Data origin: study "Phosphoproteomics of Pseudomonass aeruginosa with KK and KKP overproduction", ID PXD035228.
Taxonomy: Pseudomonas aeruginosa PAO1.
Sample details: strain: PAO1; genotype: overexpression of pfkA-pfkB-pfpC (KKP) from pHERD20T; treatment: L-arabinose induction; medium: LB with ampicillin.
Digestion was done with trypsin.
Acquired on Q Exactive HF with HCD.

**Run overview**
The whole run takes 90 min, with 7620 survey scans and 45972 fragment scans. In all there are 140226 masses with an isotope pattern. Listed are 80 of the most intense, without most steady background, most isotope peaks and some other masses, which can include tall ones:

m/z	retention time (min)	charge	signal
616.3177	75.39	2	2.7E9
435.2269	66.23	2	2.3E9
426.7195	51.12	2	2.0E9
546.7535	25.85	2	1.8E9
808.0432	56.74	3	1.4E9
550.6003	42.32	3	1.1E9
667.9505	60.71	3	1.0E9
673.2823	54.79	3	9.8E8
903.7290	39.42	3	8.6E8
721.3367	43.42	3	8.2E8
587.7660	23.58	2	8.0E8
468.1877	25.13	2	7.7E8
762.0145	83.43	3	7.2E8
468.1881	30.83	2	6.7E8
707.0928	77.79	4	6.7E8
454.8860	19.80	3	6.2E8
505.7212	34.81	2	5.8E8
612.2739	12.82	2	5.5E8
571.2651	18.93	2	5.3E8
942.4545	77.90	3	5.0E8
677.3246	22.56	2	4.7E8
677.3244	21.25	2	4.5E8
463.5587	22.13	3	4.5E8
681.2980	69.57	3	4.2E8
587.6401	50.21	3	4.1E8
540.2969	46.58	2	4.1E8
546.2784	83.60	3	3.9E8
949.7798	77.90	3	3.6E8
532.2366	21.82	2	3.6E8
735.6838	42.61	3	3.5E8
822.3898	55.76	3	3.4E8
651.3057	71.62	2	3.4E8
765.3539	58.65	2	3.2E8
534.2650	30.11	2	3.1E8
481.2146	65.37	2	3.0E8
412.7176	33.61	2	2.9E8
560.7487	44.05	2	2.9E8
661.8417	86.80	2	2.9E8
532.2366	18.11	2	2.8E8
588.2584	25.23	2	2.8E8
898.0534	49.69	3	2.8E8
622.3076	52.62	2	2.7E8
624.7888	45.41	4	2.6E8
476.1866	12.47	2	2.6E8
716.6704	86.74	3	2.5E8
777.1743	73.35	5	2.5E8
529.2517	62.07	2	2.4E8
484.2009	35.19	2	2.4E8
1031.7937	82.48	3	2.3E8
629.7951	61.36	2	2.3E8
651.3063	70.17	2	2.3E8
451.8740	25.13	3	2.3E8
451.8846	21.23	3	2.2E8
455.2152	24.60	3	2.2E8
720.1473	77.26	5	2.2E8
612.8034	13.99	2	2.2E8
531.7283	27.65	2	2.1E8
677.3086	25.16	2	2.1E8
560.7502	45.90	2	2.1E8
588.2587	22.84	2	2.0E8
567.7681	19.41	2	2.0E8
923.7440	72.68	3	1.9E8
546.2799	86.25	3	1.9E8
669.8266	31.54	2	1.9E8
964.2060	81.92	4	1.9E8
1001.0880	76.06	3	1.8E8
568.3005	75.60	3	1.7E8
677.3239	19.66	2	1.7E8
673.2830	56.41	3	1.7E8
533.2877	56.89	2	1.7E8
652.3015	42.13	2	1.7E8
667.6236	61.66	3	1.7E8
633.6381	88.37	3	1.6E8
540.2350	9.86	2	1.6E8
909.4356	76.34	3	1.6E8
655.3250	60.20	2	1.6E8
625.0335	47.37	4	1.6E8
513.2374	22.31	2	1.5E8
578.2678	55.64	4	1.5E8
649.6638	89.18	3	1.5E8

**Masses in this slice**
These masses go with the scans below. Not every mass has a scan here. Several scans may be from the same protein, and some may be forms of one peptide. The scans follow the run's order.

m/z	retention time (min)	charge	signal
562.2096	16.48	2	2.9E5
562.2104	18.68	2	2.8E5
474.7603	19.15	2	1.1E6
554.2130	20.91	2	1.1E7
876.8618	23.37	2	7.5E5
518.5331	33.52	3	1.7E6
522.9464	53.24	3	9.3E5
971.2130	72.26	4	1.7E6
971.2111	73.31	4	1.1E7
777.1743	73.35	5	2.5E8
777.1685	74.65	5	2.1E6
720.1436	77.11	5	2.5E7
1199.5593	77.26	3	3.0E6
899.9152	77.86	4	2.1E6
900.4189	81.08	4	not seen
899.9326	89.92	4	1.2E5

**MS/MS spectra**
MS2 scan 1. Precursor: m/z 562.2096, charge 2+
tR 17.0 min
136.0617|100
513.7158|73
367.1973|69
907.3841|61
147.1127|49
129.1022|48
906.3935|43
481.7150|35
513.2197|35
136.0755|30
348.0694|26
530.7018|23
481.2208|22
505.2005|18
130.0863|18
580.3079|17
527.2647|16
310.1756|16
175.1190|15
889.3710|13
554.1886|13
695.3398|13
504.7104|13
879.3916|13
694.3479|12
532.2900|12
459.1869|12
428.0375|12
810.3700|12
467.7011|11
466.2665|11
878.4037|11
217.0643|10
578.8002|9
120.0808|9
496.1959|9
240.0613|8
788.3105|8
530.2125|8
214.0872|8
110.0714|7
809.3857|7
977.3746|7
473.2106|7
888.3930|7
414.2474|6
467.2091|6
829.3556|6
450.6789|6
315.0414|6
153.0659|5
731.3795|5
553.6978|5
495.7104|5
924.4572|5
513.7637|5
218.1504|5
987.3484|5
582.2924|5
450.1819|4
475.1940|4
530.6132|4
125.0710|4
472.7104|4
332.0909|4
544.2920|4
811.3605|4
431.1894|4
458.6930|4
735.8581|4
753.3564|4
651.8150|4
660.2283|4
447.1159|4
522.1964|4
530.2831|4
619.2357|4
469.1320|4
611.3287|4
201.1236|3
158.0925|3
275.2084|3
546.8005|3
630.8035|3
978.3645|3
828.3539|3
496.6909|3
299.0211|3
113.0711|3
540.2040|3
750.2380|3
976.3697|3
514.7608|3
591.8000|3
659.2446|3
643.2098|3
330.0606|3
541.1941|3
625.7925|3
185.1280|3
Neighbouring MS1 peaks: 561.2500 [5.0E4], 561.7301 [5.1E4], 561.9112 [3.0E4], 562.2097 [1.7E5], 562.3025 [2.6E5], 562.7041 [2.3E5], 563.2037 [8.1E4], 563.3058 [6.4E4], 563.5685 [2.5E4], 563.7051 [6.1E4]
Top hit: M(+15.99)S(+79.97)DNNVGYK, 99%
Source protein: Porin D (oprD, P32722)
Fragment ions:
- 367.1973: y3
- 147.1127: y1
- 129.1022: y1-H2O
- 513.2197: p-H3PO4²⁺
- 136.0755: imm(Y)
- 130.0863: y1-NH3
- 580.3079: y5
- 310.1756: y2
- 694.3479: y6
- 466.2665: y4
- 878.4037: y8-H3PO4
- 217.0643: b2-H3PO4
- 530.2125: p-CH4SO²⁺
- 809.3857: y7
- 315.0414: b2
- 553.6978: p-NH3²⁺
- 332.0909: b3-H3PO4
- 976.3697: y8
- 659.2446: b6-H3PO4

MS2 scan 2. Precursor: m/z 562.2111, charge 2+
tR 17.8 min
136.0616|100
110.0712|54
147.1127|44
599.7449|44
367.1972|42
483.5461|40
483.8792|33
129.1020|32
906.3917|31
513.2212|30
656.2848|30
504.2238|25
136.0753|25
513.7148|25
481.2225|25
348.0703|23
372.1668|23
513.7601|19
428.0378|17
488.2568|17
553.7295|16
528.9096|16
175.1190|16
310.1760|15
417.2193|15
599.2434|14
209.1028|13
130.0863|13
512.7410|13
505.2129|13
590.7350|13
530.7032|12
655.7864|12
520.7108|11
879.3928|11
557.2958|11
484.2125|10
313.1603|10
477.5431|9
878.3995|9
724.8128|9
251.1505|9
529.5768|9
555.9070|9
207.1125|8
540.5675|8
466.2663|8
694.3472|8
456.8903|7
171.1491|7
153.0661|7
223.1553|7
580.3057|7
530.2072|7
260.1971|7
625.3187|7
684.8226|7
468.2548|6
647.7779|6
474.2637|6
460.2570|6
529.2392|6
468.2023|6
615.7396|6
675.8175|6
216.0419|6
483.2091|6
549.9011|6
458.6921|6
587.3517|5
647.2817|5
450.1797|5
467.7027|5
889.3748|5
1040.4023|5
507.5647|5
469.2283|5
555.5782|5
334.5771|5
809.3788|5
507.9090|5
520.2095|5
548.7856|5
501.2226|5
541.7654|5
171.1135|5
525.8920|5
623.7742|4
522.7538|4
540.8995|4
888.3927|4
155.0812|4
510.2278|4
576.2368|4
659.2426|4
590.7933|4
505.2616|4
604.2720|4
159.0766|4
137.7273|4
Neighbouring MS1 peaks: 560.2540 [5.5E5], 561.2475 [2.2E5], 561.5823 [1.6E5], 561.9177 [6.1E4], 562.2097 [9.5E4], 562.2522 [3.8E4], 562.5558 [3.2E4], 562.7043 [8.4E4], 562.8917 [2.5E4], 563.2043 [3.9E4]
Same precursor as scan 1. Shared peaks include that scan's y1, y2, y3, y4, y5, y6 and y7.
Top hit: M(+15.99)S(+79.97)DNNVGYK, 99%
Source protein: Porin D (oprD, P32722)
Fragment ions:
- 147.1127: y1
- 367.1972: y3
- 129.1020: y1-H2O
- 513.2212: p-H3PO4²⁺
- 136.0753: imm(Y)
- 310.1760: y2
- 130.0863: y1-NH3
- 878.3995: y8-H3PO4
- 466.2663: y4
- 694.3472: y6
- 580.3057: y5
- 530.2072: p-CH4SO²⁺
- 809.3788: y7
- 659.2426: b6-H3PO4

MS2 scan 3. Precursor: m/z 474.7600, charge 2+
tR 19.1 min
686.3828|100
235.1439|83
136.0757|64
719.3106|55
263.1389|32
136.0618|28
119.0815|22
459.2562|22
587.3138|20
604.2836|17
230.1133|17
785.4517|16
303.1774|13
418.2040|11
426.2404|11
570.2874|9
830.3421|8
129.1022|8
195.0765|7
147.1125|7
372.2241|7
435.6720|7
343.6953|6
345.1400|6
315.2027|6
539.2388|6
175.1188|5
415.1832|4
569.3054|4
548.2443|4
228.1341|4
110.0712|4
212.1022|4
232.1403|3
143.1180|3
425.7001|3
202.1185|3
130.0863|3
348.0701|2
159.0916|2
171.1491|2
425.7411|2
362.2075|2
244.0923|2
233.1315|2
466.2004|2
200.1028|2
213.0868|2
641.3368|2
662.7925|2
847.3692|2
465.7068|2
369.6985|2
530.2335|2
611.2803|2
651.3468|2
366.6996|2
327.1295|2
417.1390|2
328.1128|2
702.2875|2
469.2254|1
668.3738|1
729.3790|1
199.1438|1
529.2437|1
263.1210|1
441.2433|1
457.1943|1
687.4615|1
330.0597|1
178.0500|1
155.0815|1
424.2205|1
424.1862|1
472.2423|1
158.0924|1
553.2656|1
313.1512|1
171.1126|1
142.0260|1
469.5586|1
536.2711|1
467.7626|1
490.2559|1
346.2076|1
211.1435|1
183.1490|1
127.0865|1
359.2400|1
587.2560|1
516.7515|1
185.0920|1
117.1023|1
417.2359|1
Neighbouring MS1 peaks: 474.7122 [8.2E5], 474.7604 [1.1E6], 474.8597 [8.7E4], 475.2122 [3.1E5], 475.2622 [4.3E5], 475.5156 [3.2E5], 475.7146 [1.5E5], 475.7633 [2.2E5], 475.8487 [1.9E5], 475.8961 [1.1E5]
Top hit: YVVQSGPAK, 99%
Source protein: Porin D (oprD, P32722)
Fragment ions:
- 686.3828: y7
- 235.1439: a2
- 136.0757: imm(Y)
- 263.1389: b2
- 459.2562: y5
- 587.3138: y6
- 785.4517: y8
- 570.2874: y6-NH3
- 129.1022: y1-H2O
- 147.1125: y1
- 372.2241: y4
- 343.6953: y7²⁺
- 315.2027: y3
- 569.3054: y6-H2O
- 228.1341: internal VQ
- 130.0863: y1-NH3
- 171.1491: internal VV-CO
- 362.2075: b3
- 668.3738: y7-H2O
- 199.1438: internal VV
- 441.2433: y5-H2O
- 155.0815: internal GP
- 313.1512: internal SGPA
- 127.0865: internal GP-CO

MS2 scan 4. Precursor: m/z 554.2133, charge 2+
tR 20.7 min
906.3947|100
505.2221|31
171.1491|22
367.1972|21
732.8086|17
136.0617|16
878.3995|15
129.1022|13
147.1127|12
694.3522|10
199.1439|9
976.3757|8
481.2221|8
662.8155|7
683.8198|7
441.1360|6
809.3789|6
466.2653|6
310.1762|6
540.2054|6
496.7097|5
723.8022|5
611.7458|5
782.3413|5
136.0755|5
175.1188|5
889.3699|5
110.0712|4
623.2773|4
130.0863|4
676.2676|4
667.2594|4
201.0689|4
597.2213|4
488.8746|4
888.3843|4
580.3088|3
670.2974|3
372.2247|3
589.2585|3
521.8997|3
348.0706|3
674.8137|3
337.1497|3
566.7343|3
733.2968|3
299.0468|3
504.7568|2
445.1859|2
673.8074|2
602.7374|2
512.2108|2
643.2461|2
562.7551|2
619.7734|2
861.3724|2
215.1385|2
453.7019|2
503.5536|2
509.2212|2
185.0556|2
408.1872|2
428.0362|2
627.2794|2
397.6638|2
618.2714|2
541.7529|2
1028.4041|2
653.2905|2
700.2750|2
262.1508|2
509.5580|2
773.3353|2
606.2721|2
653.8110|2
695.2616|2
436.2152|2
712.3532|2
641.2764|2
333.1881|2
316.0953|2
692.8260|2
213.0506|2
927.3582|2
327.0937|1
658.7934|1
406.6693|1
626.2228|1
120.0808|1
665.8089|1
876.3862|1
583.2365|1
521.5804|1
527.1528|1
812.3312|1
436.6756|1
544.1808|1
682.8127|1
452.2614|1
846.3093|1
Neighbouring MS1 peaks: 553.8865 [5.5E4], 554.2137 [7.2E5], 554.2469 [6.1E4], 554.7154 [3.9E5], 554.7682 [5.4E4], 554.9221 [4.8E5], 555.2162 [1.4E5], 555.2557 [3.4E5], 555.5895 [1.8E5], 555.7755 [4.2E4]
Compared with scan 1, this peptide measures about 15.99 Da lighter. The peaks in common include scan 1's y1, y2, y3, y4, y5, y6, y7 and y8. Moved by the same mass: that scan's b2 to 299.0468.
Top hit: MS(+79.97)DNNVGYK, 99%
Source protein: Porin D (oprD, P32722)
Fragment ions:
- 505.2221: p-H3PO4²⁺
- 367.1972: y3
- 878.3995: y8-H3PO4
- 129.1022: y1-H2O
- 147.1127: y1
- 694.3522: y6
- 976.3757: y8
- 809.3789: y7
- 466.2653: y4
- 310.1762: y2
- 136.0755: imm(Y)
- 130.0863: y1-NH3
- 201.0689: b2-H3PO4
- 580.3088: y5
- 299.0468: b2
- 643.2461: b6-H3PO4
- 700.2750: b7-H3PO4
- 316.0953: b3-H3PO4
- 544.1808: b5-H3PO4

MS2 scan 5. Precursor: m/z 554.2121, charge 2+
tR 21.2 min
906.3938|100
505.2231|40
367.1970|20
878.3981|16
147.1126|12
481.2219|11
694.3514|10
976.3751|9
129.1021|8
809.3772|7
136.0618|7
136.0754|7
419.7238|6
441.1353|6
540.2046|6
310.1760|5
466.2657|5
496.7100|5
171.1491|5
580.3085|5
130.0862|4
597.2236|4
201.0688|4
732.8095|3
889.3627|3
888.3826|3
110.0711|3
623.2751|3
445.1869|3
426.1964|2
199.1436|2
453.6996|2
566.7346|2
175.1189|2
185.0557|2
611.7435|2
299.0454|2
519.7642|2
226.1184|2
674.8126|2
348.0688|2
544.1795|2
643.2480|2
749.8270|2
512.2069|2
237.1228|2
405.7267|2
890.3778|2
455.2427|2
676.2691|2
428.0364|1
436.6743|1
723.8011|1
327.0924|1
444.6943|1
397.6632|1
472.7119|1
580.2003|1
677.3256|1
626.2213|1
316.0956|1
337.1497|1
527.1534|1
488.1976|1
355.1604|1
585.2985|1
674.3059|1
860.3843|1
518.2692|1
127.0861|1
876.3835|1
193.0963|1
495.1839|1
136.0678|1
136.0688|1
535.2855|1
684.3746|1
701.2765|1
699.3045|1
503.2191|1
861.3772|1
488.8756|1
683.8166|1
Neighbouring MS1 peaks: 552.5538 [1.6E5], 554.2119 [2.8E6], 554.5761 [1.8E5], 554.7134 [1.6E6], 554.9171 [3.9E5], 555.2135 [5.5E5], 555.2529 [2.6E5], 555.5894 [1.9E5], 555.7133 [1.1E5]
The same precursor as scan 4. Shared peaks include that scan's y1, y2, y3, y4, y5, y6, y7 and y8.
Top hit: MS(+79.97)DNNVGYK, 99%
Source protein: Porin D (oprD, P32722)
Fragment ions:
- 505.2231: p-H3PO4²⁺
- 367.1970: y3
- 878.3981: y8-H3PO4
- 147.1126: y1
- 694.3514: y6
- 976.3751: y8
- 129.1021: y1-H2O
- 809.3772: y7
- 136.0754: imm(Y)
- 310.1760: y2
- 466.2657: y4
- 580.3085: y5
- 130.0862: y1-NH3
- 201.0688: b2-H3PO4
- 299.0454: b2
- 544.1795: b5-H3PO4
- 643.2480: b6-H3PO4
- 677.3256: y6-NH3
- 316.0956: b3-H3PO4

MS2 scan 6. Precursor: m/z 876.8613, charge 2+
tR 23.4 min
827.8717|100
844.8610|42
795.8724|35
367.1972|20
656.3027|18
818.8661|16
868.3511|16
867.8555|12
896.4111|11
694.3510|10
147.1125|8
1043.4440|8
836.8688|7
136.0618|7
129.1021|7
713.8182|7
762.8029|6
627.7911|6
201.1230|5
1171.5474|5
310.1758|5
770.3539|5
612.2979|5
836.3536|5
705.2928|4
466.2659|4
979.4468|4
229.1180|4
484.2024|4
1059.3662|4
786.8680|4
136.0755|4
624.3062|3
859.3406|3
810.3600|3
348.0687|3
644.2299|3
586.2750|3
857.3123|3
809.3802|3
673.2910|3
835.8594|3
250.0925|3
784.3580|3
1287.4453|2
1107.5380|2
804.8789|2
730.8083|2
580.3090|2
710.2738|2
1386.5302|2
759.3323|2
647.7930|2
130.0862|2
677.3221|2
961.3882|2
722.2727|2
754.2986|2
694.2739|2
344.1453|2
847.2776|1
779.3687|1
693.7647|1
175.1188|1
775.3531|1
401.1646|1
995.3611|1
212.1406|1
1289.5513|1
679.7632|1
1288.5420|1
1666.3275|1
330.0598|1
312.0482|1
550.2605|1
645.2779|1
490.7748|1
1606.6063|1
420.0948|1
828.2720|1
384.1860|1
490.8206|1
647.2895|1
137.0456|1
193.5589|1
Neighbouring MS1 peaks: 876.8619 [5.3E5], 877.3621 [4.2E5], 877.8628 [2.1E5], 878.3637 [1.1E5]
Compared with scan 2, the neutral mass is about 629.30 Da heavier. Shared peaks include scan 2's y1, y2, y3, y4, y5, y6 and y7.
Top hit: DIDGT(+79.97)KM(+15.99)SDNNVGYK, 99%
Source protein: Porin D (oprD, P32722)
Fragment ions:
- 827.8717: p-H3PO4²⁺
- 844.8610: p-CH4SO²⁺
- 367.1972: y3
- 656.3027: y12-H3PO4²⁺
- 868.3511: p-NH3²⁺
- 867.8555: p-H2O²⁺
- 896.4111: y8
- 694.3510: y6
- 147.1125: y1
- 1043.4440: y9
- 129.1021: y1-H2O
- 713.8182: y13-H3PO4²⁺
- 762.8029: y13²⁺
- 627.7911: y11-H3PO4²⁺
- 201.1230: a2
- 1171.5474: y10
- 310.1758: y2
- 770.3539: y14-H3PO4²⁺
- 612.2979: b6-H3PO4
- 705.2928: y12²⁺
- 466.2659: y4
- 979.4468: y9-CH4SO
- 229.1180: b2
- 484.2024: b5-H3PO4
- 1059.3662: b9
- 136.0755: imm(Y)
- 644.2299: b11²⁺
- 586.2750: y10²⁺
- 857.3123: b7
- 809.3802: y7
- 673.2910: b13-H3PO4²⁺
- 1287.4453: b11
- 1107.5380: y10-CH4SO
- 730.8083: y13-CH4SO²⁺
- 580.3090: y5
- 710.2738: b6
- 1386.5302: b12
- 759.3323: b7-H3PO4
- 130.0862: y1-NH3
- 677.3221: y6-NH3
- 961.3882: b9-H3PO4
- 722.2727: b13²⁺
- 754.2986: y13-NH3²⁺
- 344.1453: b3
- 693.7647: b12²⁺
- 401.1646: b4
- 1289.5513: b12-H3PO4 isotope
- 1288.5420: b12-H3PO4
- 1606.6063: b14

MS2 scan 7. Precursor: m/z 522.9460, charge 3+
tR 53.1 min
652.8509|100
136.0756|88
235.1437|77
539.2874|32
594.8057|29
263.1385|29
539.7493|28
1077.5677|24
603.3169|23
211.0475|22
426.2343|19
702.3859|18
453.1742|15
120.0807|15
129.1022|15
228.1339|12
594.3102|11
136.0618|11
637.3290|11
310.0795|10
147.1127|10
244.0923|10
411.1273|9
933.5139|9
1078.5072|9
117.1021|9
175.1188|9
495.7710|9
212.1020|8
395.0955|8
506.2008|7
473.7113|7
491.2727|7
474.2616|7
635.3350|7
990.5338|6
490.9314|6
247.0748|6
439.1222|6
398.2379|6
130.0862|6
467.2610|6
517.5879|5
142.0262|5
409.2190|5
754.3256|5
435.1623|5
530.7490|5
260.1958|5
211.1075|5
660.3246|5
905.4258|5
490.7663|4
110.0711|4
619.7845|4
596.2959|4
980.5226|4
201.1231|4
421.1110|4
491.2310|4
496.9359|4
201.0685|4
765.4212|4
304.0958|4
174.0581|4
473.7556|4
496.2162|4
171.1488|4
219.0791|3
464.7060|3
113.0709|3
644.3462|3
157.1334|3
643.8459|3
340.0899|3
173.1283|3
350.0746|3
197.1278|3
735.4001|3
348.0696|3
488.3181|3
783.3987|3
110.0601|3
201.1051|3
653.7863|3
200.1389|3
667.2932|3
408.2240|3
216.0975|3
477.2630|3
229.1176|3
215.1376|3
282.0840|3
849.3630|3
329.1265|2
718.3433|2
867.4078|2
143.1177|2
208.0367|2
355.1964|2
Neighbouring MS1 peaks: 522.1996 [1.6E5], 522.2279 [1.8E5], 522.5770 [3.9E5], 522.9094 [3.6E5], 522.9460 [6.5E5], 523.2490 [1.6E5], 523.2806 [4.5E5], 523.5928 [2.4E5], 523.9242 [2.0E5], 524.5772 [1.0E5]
Relative to scan 3, the neutral mass is about 618.31 Da heavier. The peaks in common include scan 3's b2. Moved by the same mass, divided by the ion's charge: scan 3's y1 to 765.4212 (y6 here), y3 to 933.5139 (y8 here), y4 to 990.5338 (y9 here), y5 to 1077.5677 (y10 here), y7²⁺ to 652.8509 (y12²⁺ here).
Top hit: YVVQSGPAKDLSFR, 99%
Source protein: Porin D (oprD, P32722)
Fragment ions:
- 652.8509: y12²⁺
- 136.0756: imm(Y)
- 235.1437: a2
- 539.2874: y10²⁺
- 594.8057: y11-NH3²⁺
- 263.1385: b2
- 1077.5677: y10
- 603.3169: y11²⁺
- 702.3859: y13²⁺
- 120.0807: imm(F)
- 228.1339: internal VQ
- 594.3102: y11-H2O²⁺
- 637.3290: y5
- 933.5139: y8
- 175.1188: y1
- 495.7710: y9²⁺
- 990.5338: y9
- 467.2610: y8²⁺
- 409.2190: y3
- 201.1231: internal LS
- 765.4212: y6
- 644.3462: y12-H2O²⁺ isotope
- 643.8459: y12-H2O²⁺
- 173.1283: internal LS-CO
- 200.1389: internal AK
- 216.0975: internal QS
- 229.1176: internal DL

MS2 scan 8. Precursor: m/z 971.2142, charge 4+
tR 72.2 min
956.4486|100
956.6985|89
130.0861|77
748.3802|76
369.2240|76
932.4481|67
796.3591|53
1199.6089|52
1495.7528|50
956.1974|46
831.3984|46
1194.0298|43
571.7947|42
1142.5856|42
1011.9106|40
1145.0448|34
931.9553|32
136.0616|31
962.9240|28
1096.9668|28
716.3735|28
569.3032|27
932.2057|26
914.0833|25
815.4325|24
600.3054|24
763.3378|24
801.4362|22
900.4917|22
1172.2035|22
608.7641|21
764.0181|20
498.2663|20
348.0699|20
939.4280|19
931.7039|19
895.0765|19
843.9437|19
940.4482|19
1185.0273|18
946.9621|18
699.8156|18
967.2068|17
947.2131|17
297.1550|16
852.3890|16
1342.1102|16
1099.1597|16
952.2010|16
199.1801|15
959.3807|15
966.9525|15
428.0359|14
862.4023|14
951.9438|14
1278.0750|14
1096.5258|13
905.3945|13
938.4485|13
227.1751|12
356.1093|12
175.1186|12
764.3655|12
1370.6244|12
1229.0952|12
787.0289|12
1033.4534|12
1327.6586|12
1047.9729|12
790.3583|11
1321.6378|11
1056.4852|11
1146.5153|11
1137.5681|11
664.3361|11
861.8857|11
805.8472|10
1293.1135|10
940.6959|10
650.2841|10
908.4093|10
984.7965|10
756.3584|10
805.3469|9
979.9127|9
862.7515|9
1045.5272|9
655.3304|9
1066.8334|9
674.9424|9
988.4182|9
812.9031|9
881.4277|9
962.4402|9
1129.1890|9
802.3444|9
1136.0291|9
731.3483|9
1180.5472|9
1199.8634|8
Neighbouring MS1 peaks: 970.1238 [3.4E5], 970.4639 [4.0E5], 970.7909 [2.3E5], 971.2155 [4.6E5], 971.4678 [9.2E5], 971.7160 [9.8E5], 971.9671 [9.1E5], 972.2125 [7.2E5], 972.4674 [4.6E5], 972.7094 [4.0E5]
Top hit: EREYHEDEKT(+79.97)VLLDHQGQVPAQGPLTDFAEPPR, 99%
Source protein: Type IV / VI secretion system DotU domain-containing protein (PA1668, Q9I357)
Fragment ions:
- 748.3802: y14²⁺
- 369.2240: y3
- 932.4481: y8
- 796.3591: b19³⁺
- 1199.6089: y11
- 1495.7528: y14
- 831.3984: y7
- 1194.0298: b19²⁺
- 571.7947: y10²⁺
- 1142.5856: y10
- 1145.0448: b19-H3PO4²⁺
- 716.3735: y6
- 569.3032: y5
- 914.0833: b23³⁺
- 600.3054: y11²⁺
- 763.3378: b18³⁺
- 608.7641: b9²⁺
- 498.2663: y4
- 895.0765: b22³⁺
- 1185.0273: b19-H2O²⁺
- 699.8156: b11-H3PO4²⁺
- 967.2068: p-NH3⁴⁺ isotope
- 297.1550: internal PAQ
- 852.3890: b21³⁺
- 1342.1102: b22²⁺
- 199.1801: internal LL-CO
- 959.3807: b7
- 966.9525: p-NH3⁴⁺
- 1278.0750: b21²⁺
- 227.1751: internal LL
- 175.1186: y1
- 1370.6244: b23²⁺
- 1229.0952: b21-H3PO4²⁺
- 1327.6586: y12
- 1321.6378: b23-H3PO4²⁺
- 664.3361: y12²⁺
- 861.8857: b13²⁺
- 805.8472: b12²⁺ isotope
- 1293.1135: b22-H3PO4²⁺
- 650.2841: b10-H3PO4²⁺
- 756.3584: b12-H3PO4²⁺
- 805.3469: b12²⁺
- 1045.5272: y9
- 655.3304: y12-H2O²⁺
- 812.9031: b13-H3PO4²⁺

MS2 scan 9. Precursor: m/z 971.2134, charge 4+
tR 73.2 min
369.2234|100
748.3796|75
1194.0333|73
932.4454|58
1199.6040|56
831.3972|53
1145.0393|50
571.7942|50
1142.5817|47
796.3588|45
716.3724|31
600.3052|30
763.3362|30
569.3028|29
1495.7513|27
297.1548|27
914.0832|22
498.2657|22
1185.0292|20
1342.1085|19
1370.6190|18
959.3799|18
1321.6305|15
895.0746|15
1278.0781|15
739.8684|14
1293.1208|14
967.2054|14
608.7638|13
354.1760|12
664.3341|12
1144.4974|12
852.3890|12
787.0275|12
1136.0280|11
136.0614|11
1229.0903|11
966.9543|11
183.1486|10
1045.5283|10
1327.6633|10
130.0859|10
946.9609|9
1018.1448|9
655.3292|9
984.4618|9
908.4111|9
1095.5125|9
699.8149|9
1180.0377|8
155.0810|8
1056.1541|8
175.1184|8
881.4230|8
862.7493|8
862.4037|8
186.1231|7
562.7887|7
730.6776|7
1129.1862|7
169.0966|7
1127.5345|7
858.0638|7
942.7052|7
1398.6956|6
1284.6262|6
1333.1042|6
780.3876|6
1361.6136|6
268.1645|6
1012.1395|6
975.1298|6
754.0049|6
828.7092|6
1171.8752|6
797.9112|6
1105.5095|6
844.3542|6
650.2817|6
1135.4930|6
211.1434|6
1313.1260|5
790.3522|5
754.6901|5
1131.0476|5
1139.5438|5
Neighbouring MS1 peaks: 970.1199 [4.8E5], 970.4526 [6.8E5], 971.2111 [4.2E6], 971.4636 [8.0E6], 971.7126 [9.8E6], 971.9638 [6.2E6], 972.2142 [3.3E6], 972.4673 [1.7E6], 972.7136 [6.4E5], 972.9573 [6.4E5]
Same precursor as scan 8. Shared peaks include that scan's y10, y10²⁺, y11, y11²⁺, y12, y12²⁺, y14 and y14²⁺.
Top hit: EREYHEDEKT(+79.97)VLLDHQGQVPAQGPLTDFAEPPR, 99%
Source protein: Type IV / VI secretion system DotU domain-containing protein (PA1668, Q9I357)
Fragment ions:
- 369.2234: y3
- 748.3796: y14²⁺
- 1194.0333: b19²⁺
- 932.4454: y8
- 1199.6040: y11
- 831.3972: y7
- 1145.0393: b19-H3PO4²⁺
- 571.7942: y10²⁺
- 1142.5817: y10
- 796.3588: b19³⁺
- 716.3724: y6
- 600.3052: y11²⁺
- 763.3362: b18³⁺
- 569.3028: y5
- 1495.7513: y14
- 297.1548: internal PAQ
- 914.0832: b23³⁺
- 498.2657: y4
- 1185.0292: b19-H2O²⁺
- 1342.1085: b22²⁺
- 1370.6190: b23²⁺
- 959.3799: b7
- 1321.6305: b23-H3PO4²⁺
- 895.0746: b22³⁺
- 1278.0781: b21²⁺
- 739.8684: y14-NH3²⁺
- 1293.1208: b22-H3PO4²⁺
- 967.2054: p-NH3⁴⁺ isotope
- 608.7638: b9²⁺
- 354.1760: internal PAQG
- 664.3341: y12²⁺
- 1144.4974: b18²⁺
- 852.3890: b21³⁺
- 1229.0903: b21-H3PO4²⁺
- 966.9543: p-NH3⁴⁺
- 183.1486: internal PL-CO
- 1045.5283: y9
- 1327.6633: y12
- 655.3292: y12-H2O²⁺
- 1095.5125: b18-H3PO4²⁺
- 699.8149: b11-H3PO4²⁺
- 155.0810: internal GP
- 1056.1541: b27³⁺
- 175.1184: y1
- 562.7887: y10-H2O²⁺
- 169.0966: internal PA
- 1398.6956: y13
- 1333.1042: b22-H2O²⁺
- 1361.6136: b23-H2O²⁺
- 268.1645: internal VPA
- 828.7092: b20³⁺
- 1171.8752: b30³⁺
- 797.9112: y15²⁺
- 844.3542: b6
- 650.2817: b10-H3PO4²⁺
- 1135.4930: b18-H2O²⁺
- 211.1434: internal PL

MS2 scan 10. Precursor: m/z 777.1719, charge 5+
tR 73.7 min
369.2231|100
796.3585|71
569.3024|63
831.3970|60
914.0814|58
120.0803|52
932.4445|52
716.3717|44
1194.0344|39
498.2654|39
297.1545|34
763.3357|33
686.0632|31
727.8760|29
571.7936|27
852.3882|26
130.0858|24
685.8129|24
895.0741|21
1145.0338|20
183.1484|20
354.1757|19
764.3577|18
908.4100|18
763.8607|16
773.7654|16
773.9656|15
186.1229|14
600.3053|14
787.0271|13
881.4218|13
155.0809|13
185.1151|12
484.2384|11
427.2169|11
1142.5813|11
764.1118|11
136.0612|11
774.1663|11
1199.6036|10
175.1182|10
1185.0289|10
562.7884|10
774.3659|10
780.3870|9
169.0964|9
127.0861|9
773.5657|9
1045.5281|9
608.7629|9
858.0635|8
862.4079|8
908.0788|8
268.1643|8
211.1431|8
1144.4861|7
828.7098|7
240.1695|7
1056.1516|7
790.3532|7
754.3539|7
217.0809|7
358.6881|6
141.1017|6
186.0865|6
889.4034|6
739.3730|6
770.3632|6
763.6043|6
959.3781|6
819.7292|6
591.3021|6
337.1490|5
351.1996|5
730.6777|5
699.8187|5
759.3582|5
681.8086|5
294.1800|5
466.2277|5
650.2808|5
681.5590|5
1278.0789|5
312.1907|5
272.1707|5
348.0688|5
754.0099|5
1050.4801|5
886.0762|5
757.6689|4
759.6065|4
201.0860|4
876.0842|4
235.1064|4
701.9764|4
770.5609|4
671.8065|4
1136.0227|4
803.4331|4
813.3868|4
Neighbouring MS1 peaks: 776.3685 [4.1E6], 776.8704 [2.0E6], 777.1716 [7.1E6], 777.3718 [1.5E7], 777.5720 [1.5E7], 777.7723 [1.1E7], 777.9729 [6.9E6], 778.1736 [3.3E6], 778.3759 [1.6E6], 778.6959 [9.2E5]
The same neutral mass as scan 9, in a different charge state and at about the same time. Recurring here: that scan's y6, y7, y8, y9, y10, y10²⁺, y11 and y11²⁺.
Top hit: EREYHEDEKT(+79.97)VLLDHQGQVPAQGPLTDFAEPPR, 99%
Source protein: Type IV / VI secretion system DotU domain-containing protein (PA1668, Q9I357)
Fragment ions:
- 369.2231: y3
- 796.3585: b19³⁺
- 569.3024: y5
- 831.3970: y7
- 914.0814: b23³⁺
- 120.0803: imm(F)
- 932.4445: y8
- 716.3717: y6
- 1194.0344: b19²⁺
- 498.2654: y4
- 297.1545: internal PAQ
- 763.3357: b18³⁺
- 571.7936: y10²⁺
- 852.3882: b21³⁺
- 895.0741: b22³⁺
- 183.1484: internal PL-CO
- 354.1757: internal PAQG
- 773.7654: p-NH3⁵⁺
- 773.9656: p-NH3⁵⁺ isotope
- 600.3053: y11²⁺
- 155.0809: internal GP
- 185.1151: y3²⁺
- 427.2169: internal PLTD
- 1142.5813: y10
- 774.1663: p-NH3⁵⁺ 2nd isotope
- 1199.6036: y11
- 175.1182: y1
- 1185.0289: b19-H2O²⁺
- 562.7884: y10-H2O²⁺
- 774.3659: p-NH3⁵⁺ 3rd isotope
- 169.0964: internal PA
- 127.0861: internal GP-CO
- 773.5657: p-H2O⁵⁺
- 1045.5281: y9
- 608.7629: b9²⁺
- 268.1643: internal VPA
- 211.1431: internal PL
- 828.7098: b20³⁺
- 1056.1516: b27³⁺
- 217.0809: internal TD
- 358.6881: y6²⁺
- 141.1017: internal PA-CO
- 186.0865: internal QG
- 739.3730: y14-H2O²⁺
- 959.3781: b7
- 591.3021: y11-H2O²⁺
- 699.8187: b11-H3PO4²⁺
- 294.1800: internal PLT-H2O
- 650.2808: b10-H3PO4²⁺
- 1278.0789: b21²⁺
- 312.1907: internal PLT
- 272.1707: y2
- 201.0860: internal AE
- 813.3868: y7-H2O

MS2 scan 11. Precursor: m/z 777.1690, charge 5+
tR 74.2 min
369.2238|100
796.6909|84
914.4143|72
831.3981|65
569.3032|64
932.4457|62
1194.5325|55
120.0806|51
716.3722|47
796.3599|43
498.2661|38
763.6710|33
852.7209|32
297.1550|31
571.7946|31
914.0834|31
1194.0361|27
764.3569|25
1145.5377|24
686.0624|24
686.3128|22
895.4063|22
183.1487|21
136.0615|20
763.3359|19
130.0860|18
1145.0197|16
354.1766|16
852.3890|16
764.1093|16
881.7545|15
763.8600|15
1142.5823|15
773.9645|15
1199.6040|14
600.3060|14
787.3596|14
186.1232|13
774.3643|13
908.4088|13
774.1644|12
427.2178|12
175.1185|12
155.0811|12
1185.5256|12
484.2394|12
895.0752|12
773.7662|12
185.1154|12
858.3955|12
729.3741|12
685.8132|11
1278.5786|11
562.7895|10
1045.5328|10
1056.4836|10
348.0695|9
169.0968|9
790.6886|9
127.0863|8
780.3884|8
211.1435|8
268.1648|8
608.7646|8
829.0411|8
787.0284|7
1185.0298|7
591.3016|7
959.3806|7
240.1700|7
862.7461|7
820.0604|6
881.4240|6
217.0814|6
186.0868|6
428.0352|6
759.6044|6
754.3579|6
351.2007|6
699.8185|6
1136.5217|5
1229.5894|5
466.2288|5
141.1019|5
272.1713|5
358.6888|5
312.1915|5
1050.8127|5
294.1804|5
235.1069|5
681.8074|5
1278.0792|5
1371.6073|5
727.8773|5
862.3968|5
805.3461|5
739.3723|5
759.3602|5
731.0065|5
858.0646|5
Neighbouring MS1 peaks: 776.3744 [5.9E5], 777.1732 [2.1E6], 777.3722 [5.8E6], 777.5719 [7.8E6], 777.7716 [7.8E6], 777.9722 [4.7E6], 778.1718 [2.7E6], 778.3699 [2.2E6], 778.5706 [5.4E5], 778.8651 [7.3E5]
The same precursor as scan 10. The peaks in common include that scan's y6²⁺, y7, y8, y9, y10, y10²⁺, y11 and y11²⁺.
Top hit: EREYHEDEKT(+79.97)VLLDHQGQVPAQGPLTDFAEPPR, 98%
Source protein: Type IV / VI secretion system DotU domain-containing protein (PA1668, Q9I357)
Fragment ions:
- 369.2238: y3
- 796.6909: b19³⁺ isotope
- 914.4143: b23³⁺ isotope
- 831.3981: y7
- 569.3032: y5
- 932.4457: y8
- 1194.5325: b19²⁺ isotope
- 120.0806: imm(F)
- 716.3722: y6
- 796.3599: b19³⁺
- 498.2661: y4
- 763.6710: b18³⁺ isotope
- 852.7209: b21³⁺ isotope
- 297.1550: internal PAQ
- 571.7946: y10²⁺
- 914.0834: b23³⁺
- 1194.0361: b19²⁺
- 895.4063: b22³⁺ isotope
- 183.1487: internal PL-CO
- 763.3359: b18³⁺
- 354.1766: internal PAQG
- 852.3890: b21³⁺
- 1142.5823: y10
- 773.9645: p-NH3⁵⁺ isotope
- 1199.6040: y11
- 600.3060: y11²⁺
- 774.3643: p-NH3⁵⁺ 3rd isotope
- 774.1644: p-NH3⁵⁺ 2nd isotope
- 427.2178: internal PLTD
- 175.1185: y1
- 155.0811: internal GP
- 1185.5256: b19-NH3²⁺
- 895.0752: b22³⁺
- 773.7662: p-NH3⁵⁺
- 185.1154: y3²⁺
- 1278.5786: b21²⁺ isotope
- 562.7895: y10-H2O²⁺
- 1045.5328: y9
- 169.0968: internal PA
- 127.0863: internal GP-CO
- 211.1435: internal PL
- 268.1648: internal VPA
- 608.7646: b9²⁺
- 1185.0298: b19-H2O²⁺
- 591.3016: y11-H2O²⁺
- 959.3806: b7
- 217.0814: internal TD
- 186.0868: internal QG
- 699.8185: b11-H3PO4²⁺
- 141.1019: internal PA-CO
- 272.1713: y2
- 358.6888: y6²⁺
- 312.1915: internal PLT
- 294.1804: internal PLT-H2O
- 1278.0792: b21²⁺
- 805.3461: b12²⁺
- 739.3723: y14-H2O²⁺

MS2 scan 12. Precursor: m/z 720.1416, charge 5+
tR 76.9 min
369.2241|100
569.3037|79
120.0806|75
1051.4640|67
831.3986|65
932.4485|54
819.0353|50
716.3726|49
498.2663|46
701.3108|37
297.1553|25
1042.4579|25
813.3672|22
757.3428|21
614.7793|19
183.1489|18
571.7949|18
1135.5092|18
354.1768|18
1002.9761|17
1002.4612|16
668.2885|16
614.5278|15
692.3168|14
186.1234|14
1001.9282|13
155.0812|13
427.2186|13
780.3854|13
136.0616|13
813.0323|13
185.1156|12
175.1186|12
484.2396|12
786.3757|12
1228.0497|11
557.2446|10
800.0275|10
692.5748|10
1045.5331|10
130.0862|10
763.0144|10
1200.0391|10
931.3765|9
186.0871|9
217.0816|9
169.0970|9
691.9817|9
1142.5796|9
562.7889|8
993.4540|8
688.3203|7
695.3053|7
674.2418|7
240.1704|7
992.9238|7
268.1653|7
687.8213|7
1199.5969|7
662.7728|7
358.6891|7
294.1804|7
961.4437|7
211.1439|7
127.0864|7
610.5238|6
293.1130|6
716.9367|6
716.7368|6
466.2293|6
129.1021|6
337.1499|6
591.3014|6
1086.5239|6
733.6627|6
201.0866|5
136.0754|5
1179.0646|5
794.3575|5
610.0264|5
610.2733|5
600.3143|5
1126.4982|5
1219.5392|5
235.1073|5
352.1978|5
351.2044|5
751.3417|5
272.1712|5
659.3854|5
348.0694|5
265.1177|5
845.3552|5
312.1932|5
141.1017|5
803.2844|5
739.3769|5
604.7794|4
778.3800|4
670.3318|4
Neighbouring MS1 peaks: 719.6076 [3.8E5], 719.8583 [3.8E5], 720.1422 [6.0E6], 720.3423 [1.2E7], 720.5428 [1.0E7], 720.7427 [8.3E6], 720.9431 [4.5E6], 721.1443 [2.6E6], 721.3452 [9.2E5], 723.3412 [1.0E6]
Relative to scan 11, this peptide measures about 285.14 Da lighter. Shared peaks include that scan's y6, y6²⁺, y7, y8, y9, y10, y10²⁺ and y11. Moved by the same mass, divided by the ion's charge: scan 11's b7 to 674.2418 (b5 here), b12²⁺ to 662.7728 (b10²⁺ here), b18³⁺ to 668.2885 (b16³⁺ here), b19²⁺ to 1051.4640 (b17²⁺ here), b19³⁺ to 701.3108 (b17³⁺ here).
Top hit: EYHEDEKT(+79.97)VLLDHQGQVPAQGPLTDFAEPPR, 99%
Source protein: Type IV / VI secretion system DotU domain-containing protein (PA1668, Q9I357)
Fragment ions:
- 369.2241: y3
- 569.3037: y5
- 120.0806: imm(F)
- 1051.4640: b17²⁺
- 831.3986: y7
- 932.4485: y8
- 819.0353: b21³⁺
- 716.3726: y6
- 498.2663: y4
- 701.3108: b17³⁺
- 297.1553: internal PAQ
- 1042.4579: b17-H2O²⁺
- 757.3428: b19³⁺
- 183.1489: internal PL-CO
- 571.7949: y10²⁺
- 1135.5092: b19²⁺
- 354.1768: internal PAQG
- 668.2885: b16³⁺
- 1001.9282: b16²⁺
- 155.0812: internal GP
- 427.2186: internal PLTD
- 185.1156: y3²⁺
- 175.1186: y1
- 1228.0497: b21²⁺
- 557.2446: b9-H3PO4²⁺
- 800.0275: b20³⁺
- 1045.5331: y9
- 931.3765: b7
- 186.0871: internal QG
- 217.0816: internal TD
- 169.0970: internal PA
- 1142.5796: y10
- 562.7889: y10-H2O²⁺
- 674.2418: b5
- 992.9238: b16-H2O²⁺
- 268.1653: internal VPA
- 1199.5969: y11
- 662.7728: b10²⁺
- 358.6891: y6²⁺
- 294.1804: internal PLT-H2O
- 211.1439: internal PL
- 127.0864: internal GP-CO
- 293.1130: b2
- 716.9367: p-NH3⁵⁺ isotope
- 716.7368: p-NH3⁵⁺
- 591.3014: y11-H2O²⁺
- 1086.5239: b19-H3PO4²⁺
- 733.6627: b18³⁺
- 201.0866: internal AE
- 136.0754: imm(Y)
- 1179.0646: b21-H3PO4²⁺
- 1126.4982: b19-H2O²⁺
- 1219.5392: b21-NH3²⁺
- 352.1978: y3-NH3
- 272.1712: y2
- 265.1177: a2
- 845.3552: b13²⁺
- 312.1932: internal PLT
- 141.1017: internal PA-CO
- 803.2844: b6
- 739.3769: y14-H2O²⁺
- 670.3318: b11-H3PO4²⁺

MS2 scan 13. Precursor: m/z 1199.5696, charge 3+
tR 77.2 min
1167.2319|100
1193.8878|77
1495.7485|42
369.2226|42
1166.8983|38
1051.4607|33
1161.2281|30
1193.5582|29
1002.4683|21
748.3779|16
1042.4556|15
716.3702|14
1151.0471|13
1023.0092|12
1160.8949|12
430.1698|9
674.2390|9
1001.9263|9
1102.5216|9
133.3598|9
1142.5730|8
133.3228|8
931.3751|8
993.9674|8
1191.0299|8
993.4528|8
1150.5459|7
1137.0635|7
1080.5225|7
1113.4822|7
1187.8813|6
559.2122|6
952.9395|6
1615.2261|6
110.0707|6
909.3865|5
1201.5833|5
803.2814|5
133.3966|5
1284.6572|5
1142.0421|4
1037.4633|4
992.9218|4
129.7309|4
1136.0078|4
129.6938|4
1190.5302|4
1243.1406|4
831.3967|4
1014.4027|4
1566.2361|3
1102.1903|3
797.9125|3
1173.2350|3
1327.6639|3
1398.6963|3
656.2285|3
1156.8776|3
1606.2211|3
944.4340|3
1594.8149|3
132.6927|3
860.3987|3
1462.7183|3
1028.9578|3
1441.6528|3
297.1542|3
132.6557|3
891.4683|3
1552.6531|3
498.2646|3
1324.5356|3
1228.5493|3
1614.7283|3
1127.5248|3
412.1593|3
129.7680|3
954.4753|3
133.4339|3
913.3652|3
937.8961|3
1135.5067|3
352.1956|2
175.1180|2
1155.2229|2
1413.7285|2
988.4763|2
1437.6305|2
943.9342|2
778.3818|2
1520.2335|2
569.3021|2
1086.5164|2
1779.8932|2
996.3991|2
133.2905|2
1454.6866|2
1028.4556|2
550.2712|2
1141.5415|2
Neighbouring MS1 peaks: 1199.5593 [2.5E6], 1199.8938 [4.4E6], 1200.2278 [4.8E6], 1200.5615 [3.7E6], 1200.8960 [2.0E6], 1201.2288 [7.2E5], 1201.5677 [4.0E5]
The same neutral mass as scan 12, at another charge and at about the same time. Recurring here: that scan's b19²⁺, y1, y3, y4, y5, y6, y7 and y10.
Top hit: EYHEDEKT(+79.97)VLLDHQGQVPAQGPLTDFAEPPR, 99%
Source protein: Type IV / VI secretion system DotU domain-containing protein (PA1668, Q9I357)
Fragment ions:
- 1167.2319: p-H3PO4³⁺ isotope
- 1193.8878: p-NH3³⁺
- 1495.7485: y14
- 369.2226: y3
- 1166.8983: p-H3PO4³⁺
- 1051.4607: b17²⁺
- 1193.5582: p-H2O³⁺
- 1002.4683: b17-H3PO4²⁺
- 748.3779: y14²⁺
- 1042.4556: b17-H2O²⁺
- 716.3702: y6
- 1151.0471: b20-H3PO4²⁺ isotope
- 1023.0092: y19²⁺
- 430.1698: b3
- 674.2390: b5
- 1001.9263: b16²⁺
- 1102.5216: y29³⁺ isotope
- 1142.5730: y10
- 931.3751: b7
- 1191.0299: b20-NH3²⁺
- 1150.5459: b20-H3PO4²⁺
- 1137.0635: y21²⁺
- 1080.5225: y20²⁺
- 1113.4822: b9-H3PO4
- 559.2122: b4
- 952.9395: b16-H3PO4²⁺
- 1615.2261: b28²⁺ isotope
- 110.0707: imm(H)
- 909.3865: b14²⁺
- 803.2814: b6
- 1284.6572: y24-H3PO4²⁺
- 992.9218: b16-H2O²⁺
- 1136.0078: b19²⁺ isotope
- 1190.5302: b20-H2O²⁺
- 1243.1406: y23²⁺
- 831.3967: y7
- 1014.4027: b8-H3PO4
- 1102.1903: y29³⁺
- 797.9125: y15²⁺
- 1327.6639: y12
- 1398.6963: y13
- 656.2285: b5-H2O
- 1606.2211: b28-NH3²⁺
- 1594.8149: y15
- 860.3987: b14-H3PO4²⁺
- 297.1542: internal PAQ
- 1552.6531: b12
- 498.2646: y4
- 1324.5356: b10
- 1614.7283: b28²⁺
- 412.1593: b3-H2O
- 954.4753: y18²⁺
- 913.3652: b7-H2O
- 937.8961: b15²⁺
- 1135.5067: b19²⁺
- 352.1956: y3-NH3
- 175.1180: y1
- 1437.6305: b11
- 569.3021: y5
- 1086.5164: b19-H3PO4²⁺
- 1779.8932: y17
- 1454.6866: b12-H3PO4

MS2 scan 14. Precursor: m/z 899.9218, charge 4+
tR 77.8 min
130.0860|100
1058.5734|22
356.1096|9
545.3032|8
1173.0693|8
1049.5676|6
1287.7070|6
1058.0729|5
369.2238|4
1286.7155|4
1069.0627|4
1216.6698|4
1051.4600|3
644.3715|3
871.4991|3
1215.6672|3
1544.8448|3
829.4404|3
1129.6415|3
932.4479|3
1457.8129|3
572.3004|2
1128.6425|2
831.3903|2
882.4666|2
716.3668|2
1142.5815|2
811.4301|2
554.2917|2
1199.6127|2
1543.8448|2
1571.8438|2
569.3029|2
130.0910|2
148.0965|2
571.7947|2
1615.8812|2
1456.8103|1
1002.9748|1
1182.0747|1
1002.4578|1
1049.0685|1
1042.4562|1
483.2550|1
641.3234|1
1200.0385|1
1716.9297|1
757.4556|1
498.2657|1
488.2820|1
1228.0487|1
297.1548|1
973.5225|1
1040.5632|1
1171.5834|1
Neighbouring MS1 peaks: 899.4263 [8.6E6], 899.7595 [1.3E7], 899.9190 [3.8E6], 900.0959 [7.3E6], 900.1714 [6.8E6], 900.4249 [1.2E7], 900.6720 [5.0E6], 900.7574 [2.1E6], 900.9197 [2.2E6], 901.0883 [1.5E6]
Same neutral mass as scan 12, in a different charge state. A modification may sit on another residue here, which would move the fragments between the two sites. The peaks in common include that scan's y4, y5, y6, y7, y8, y10, y10²⁺ and y11.
Top hit: EY(+79.97)HEDEKTVLLDHQGQVPAQGPLTDFAEPPR, 55%; or EYHEDEKT(+79.97)VLLDHQGQVPAQGPLTDFAEPPR, 35%
The doubt is over which residue is modified.
Source protein: Type IV / VI secretion system DotU domain-containing protein (PA1668, Q9I357)
Fragment ions for the first candidate:
- 369.2238: y3
- 1051.4600: b17²⁺
- 932.4479: y8
- 831.3903: y7
- 716.3668: y6
- 1142.5815: y10
- 1199.6127: y11
- 569.3029: y5
- 571.7947: y10²⁺
- 1042.4562: b17-H2O²⁺
- 498.2657: y4
- 1228.0487: b21²⁺

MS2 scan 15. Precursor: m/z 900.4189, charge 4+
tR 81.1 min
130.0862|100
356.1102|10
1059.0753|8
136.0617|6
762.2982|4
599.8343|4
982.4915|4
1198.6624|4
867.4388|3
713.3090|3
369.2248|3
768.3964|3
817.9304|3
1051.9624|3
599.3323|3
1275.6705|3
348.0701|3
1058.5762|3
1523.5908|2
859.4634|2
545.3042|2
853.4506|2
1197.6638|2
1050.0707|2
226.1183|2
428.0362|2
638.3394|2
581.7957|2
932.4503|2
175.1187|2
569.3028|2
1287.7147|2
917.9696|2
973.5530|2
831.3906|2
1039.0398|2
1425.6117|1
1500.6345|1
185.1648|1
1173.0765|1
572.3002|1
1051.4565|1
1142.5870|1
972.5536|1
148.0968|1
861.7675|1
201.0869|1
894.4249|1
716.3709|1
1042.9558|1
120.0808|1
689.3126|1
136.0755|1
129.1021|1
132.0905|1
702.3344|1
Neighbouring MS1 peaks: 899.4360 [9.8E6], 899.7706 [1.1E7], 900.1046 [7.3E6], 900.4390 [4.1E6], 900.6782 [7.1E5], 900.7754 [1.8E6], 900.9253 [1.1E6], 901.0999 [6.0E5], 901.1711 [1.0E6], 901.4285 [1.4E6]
Top hit: EY(+79.97)HEDEKTVLLDHQGQVPAQGPLTDFAEPPR via the M+2 peak, 50%; or EYHEDEKT(+79.97)VLLDHQGQVPAQGPLTDFAEPPR via the M+2 peak, 15%; or EY(+79.97)HEDEKTVLLDHQGQ(+0.98)VPAQGPLTDFAEPPR via the M+1 peak, 5%; or EY(+79.97)HEDEKTVLLDHQGQVPAQ(+0.98)GPLTDFAEPPR via the M+1 peak, 5%; or something else, 25%
Source protein: Type IV / VI secretion system DotU domain-containing protein (PA1668, Q9I357), if the peptide is right
Fragment ions for the first candidate:
- 369.2248: y3
- 1051.9624: b17²⁺ isotope
- 932.4503: y8
- 175.1187: y1
- 569.3028: y5
- 831.3906: y7
- 1051.4565: b17²⁺
- 1142.5870: y10
- 716.3709: y6
- 1042.9558: b17-NH3²⁺
- 120.0808: imm(F)
- 136.0755: imm(Y)

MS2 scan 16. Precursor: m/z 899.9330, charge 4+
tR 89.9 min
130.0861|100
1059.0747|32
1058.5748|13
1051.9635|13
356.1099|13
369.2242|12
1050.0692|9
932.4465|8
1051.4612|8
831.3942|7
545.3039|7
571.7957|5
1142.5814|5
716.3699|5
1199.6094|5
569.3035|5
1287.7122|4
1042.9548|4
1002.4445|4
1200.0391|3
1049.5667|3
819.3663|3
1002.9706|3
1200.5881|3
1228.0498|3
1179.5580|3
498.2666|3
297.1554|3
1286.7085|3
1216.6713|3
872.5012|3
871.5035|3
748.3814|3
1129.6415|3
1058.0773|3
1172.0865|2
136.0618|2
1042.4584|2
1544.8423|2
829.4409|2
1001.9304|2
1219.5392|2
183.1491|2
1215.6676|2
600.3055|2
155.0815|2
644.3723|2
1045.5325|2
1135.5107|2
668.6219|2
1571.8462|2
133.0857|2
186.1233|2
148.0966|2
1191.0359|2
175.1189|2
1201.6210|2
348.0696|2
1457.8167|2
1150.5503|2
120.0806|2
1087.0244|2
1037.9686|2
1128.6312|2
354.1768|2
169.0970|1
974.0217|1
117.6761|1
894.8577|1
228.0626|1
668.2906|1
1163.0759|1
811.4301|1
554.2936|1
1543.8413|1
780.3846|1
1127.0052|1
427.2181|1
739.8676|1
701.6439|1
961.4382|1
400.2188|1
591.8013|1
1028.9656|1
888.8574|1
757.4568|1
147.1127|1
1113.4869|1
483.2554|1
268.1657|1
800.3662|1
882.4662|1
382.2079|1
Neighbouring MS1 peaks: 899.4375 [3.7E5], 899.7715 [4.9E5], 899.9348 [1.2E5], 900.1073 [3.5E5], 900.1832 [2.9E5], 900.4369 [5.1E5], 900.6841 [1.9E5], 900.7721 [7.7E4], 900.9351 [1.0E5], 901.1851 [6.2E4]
The same neutral mass as scan 13, in a different charge state, but 13 min later. The peaks in common include that scan's y1, y3, y4, y5, y6, y7, y10 and y14²⁺.
Top hit: EYHEDEKT(+79.97)VLLDHQGQVPAQGPLTDFAEPPR, 70%; or EY(+79.97)HEDEKTVLLDHQGQVPAQGPLTDFAEPPR, 15%
The doubt is over which residue is modified.
Source protein: Type IV / VI secretion system DotU domain-containing protein (PA1668, Q9I357)
Fragment ions for the first candidate:
- 1051.9635: b17²⁺ isotope
- 369.2242: y3
- 932.4465: y8
- 1051.4612: b17²⁺
- 831.3942: y7
- 571.7957: y10²⁺
- 1142.5814: y10
- 716.3699: y6
- 1199.6094: y11
- 569.3035: y5
- 1042.9548: b17-NH3²⁺
- 1228.0498: b21²⁺
- 498.2666: y4
- 297.1554: internal PAQ
- 748.3814: y14²⁺
- 1042.4584: b17-H2O²⁺
- 1001.9304: b16²⁺
- 1219.5392: b21-NH3²⁺
- 600.3055: y11²⁺
- 1045.5325: y9
- 1135.5107: b19²⁺
- 668.6219: b16³⁺ isotope
- 1191.0359: b20-NH3²⁺
- 175.1189: y1
- 1150.5503: b20-H3PO4²⁺
- 120.0806: imm(F)
- 354.1768: internal PAQG
- 668.2906: b16³⁺
- 1127.0052: b19-NH3²⁺
- 427.2181: internal PLTD
- 739.8676: y14-NH3²⁺
- 1113.4869: b9-H3PO4
- 268.1657: internal VPA
- 382.2079: internal GQVP

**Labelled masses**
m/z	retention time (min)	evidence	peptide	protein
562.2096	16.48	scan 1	M(+15.99)S(+79.97)DNNVGYK	oprD
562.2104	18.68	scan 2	M(+15.99)S(+79.97)DNNVGYK	oprD
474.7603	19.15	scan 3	YVVQSGPAK	oprD
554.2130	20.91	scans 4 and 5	MS(+79.97)DNNVGYK	oprD
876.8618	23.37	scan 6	DIDGT(+79.97)KM(+15.99)SDNNVGYK	oprD
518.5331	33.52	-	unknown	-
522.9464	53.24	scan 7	YVVQSGPAKDLSFR	oprD
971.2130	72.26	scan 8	EREYHEDEKT(+79.97)VLLDHQGQVPAQGPLTDFAEPPR	Type IV / VI secretion system DotU domain-containing protein (Q9I357)
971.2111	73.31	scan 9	EREYHEDEKT(+79.97)VLLDHQGQVPAQGPLTDFAEPPR	Type IV / VI secretion system DotU domain-containing protein (Q9I357)
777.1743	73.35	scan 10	EREYHEDEKT(+79.97)VLLDHQGQVPAQGPLTDFAEPPR	Type IV / VI secretion system DotU domain-containing protein (Q9I357)
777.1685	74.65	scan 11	EREYHEDEKT(+79.97)VLLDHQGQVPAQGPLTDFAEPPR	Type IV / VI secretion system DotU domain-containing protein (Q9I357)
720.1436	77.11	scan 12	EYHEDEKT(+79.97)VLLDHQGQVPAQGPLTDFAEPPR	Type IV / VI secretion system DotU domain-containing protein (Q9I357)
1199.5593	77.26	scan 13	EYHEDEKT(+79.97)VLLDHQGQVPAQGPLTDFAEPPR	Type IV / VI secretion system DotU domain-containing protein (Q9I357)
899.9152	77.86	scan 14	EY(+79.97)HEDEKTVLLDHQGQVPAQGPLTDFAEPPR (site uncertain)	Type IV / VI secretion system DotU domain-containing protein (Q9I357)
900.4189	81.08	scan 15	EY(+79.97)HEDEKTVLLDHQGQVPAQGPLTDFAEPPR via the M+2 peak (uncertain)	Type IV / VI secretion system DotU domain-containing protein (Q9I357), if the peptide is right
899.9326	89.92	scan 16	EYHEDEKT(+79.97)VLLDHQGQVPAQGPLTDFAEPPR (site uncertain)	Type IV / VI secretion system DotU domain-containing protein (Q9I357)

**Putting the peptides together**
- Scans 1, 2, 3, 4, 5, 6 and 7: 4 peptides of Porin D (oprD, P32722). These scans cover residues 366-380 and 399-412 of its 443 residues.
- Scans 8, 9, 10, 11, 12, 13, 14 and 16: 2 peptides of Type IV / VI secretion system DotU domain-containing protein (PA1668, Q9I357). These scans cover residues 4-36 of its 289 residues. Scan 15 may belong here too.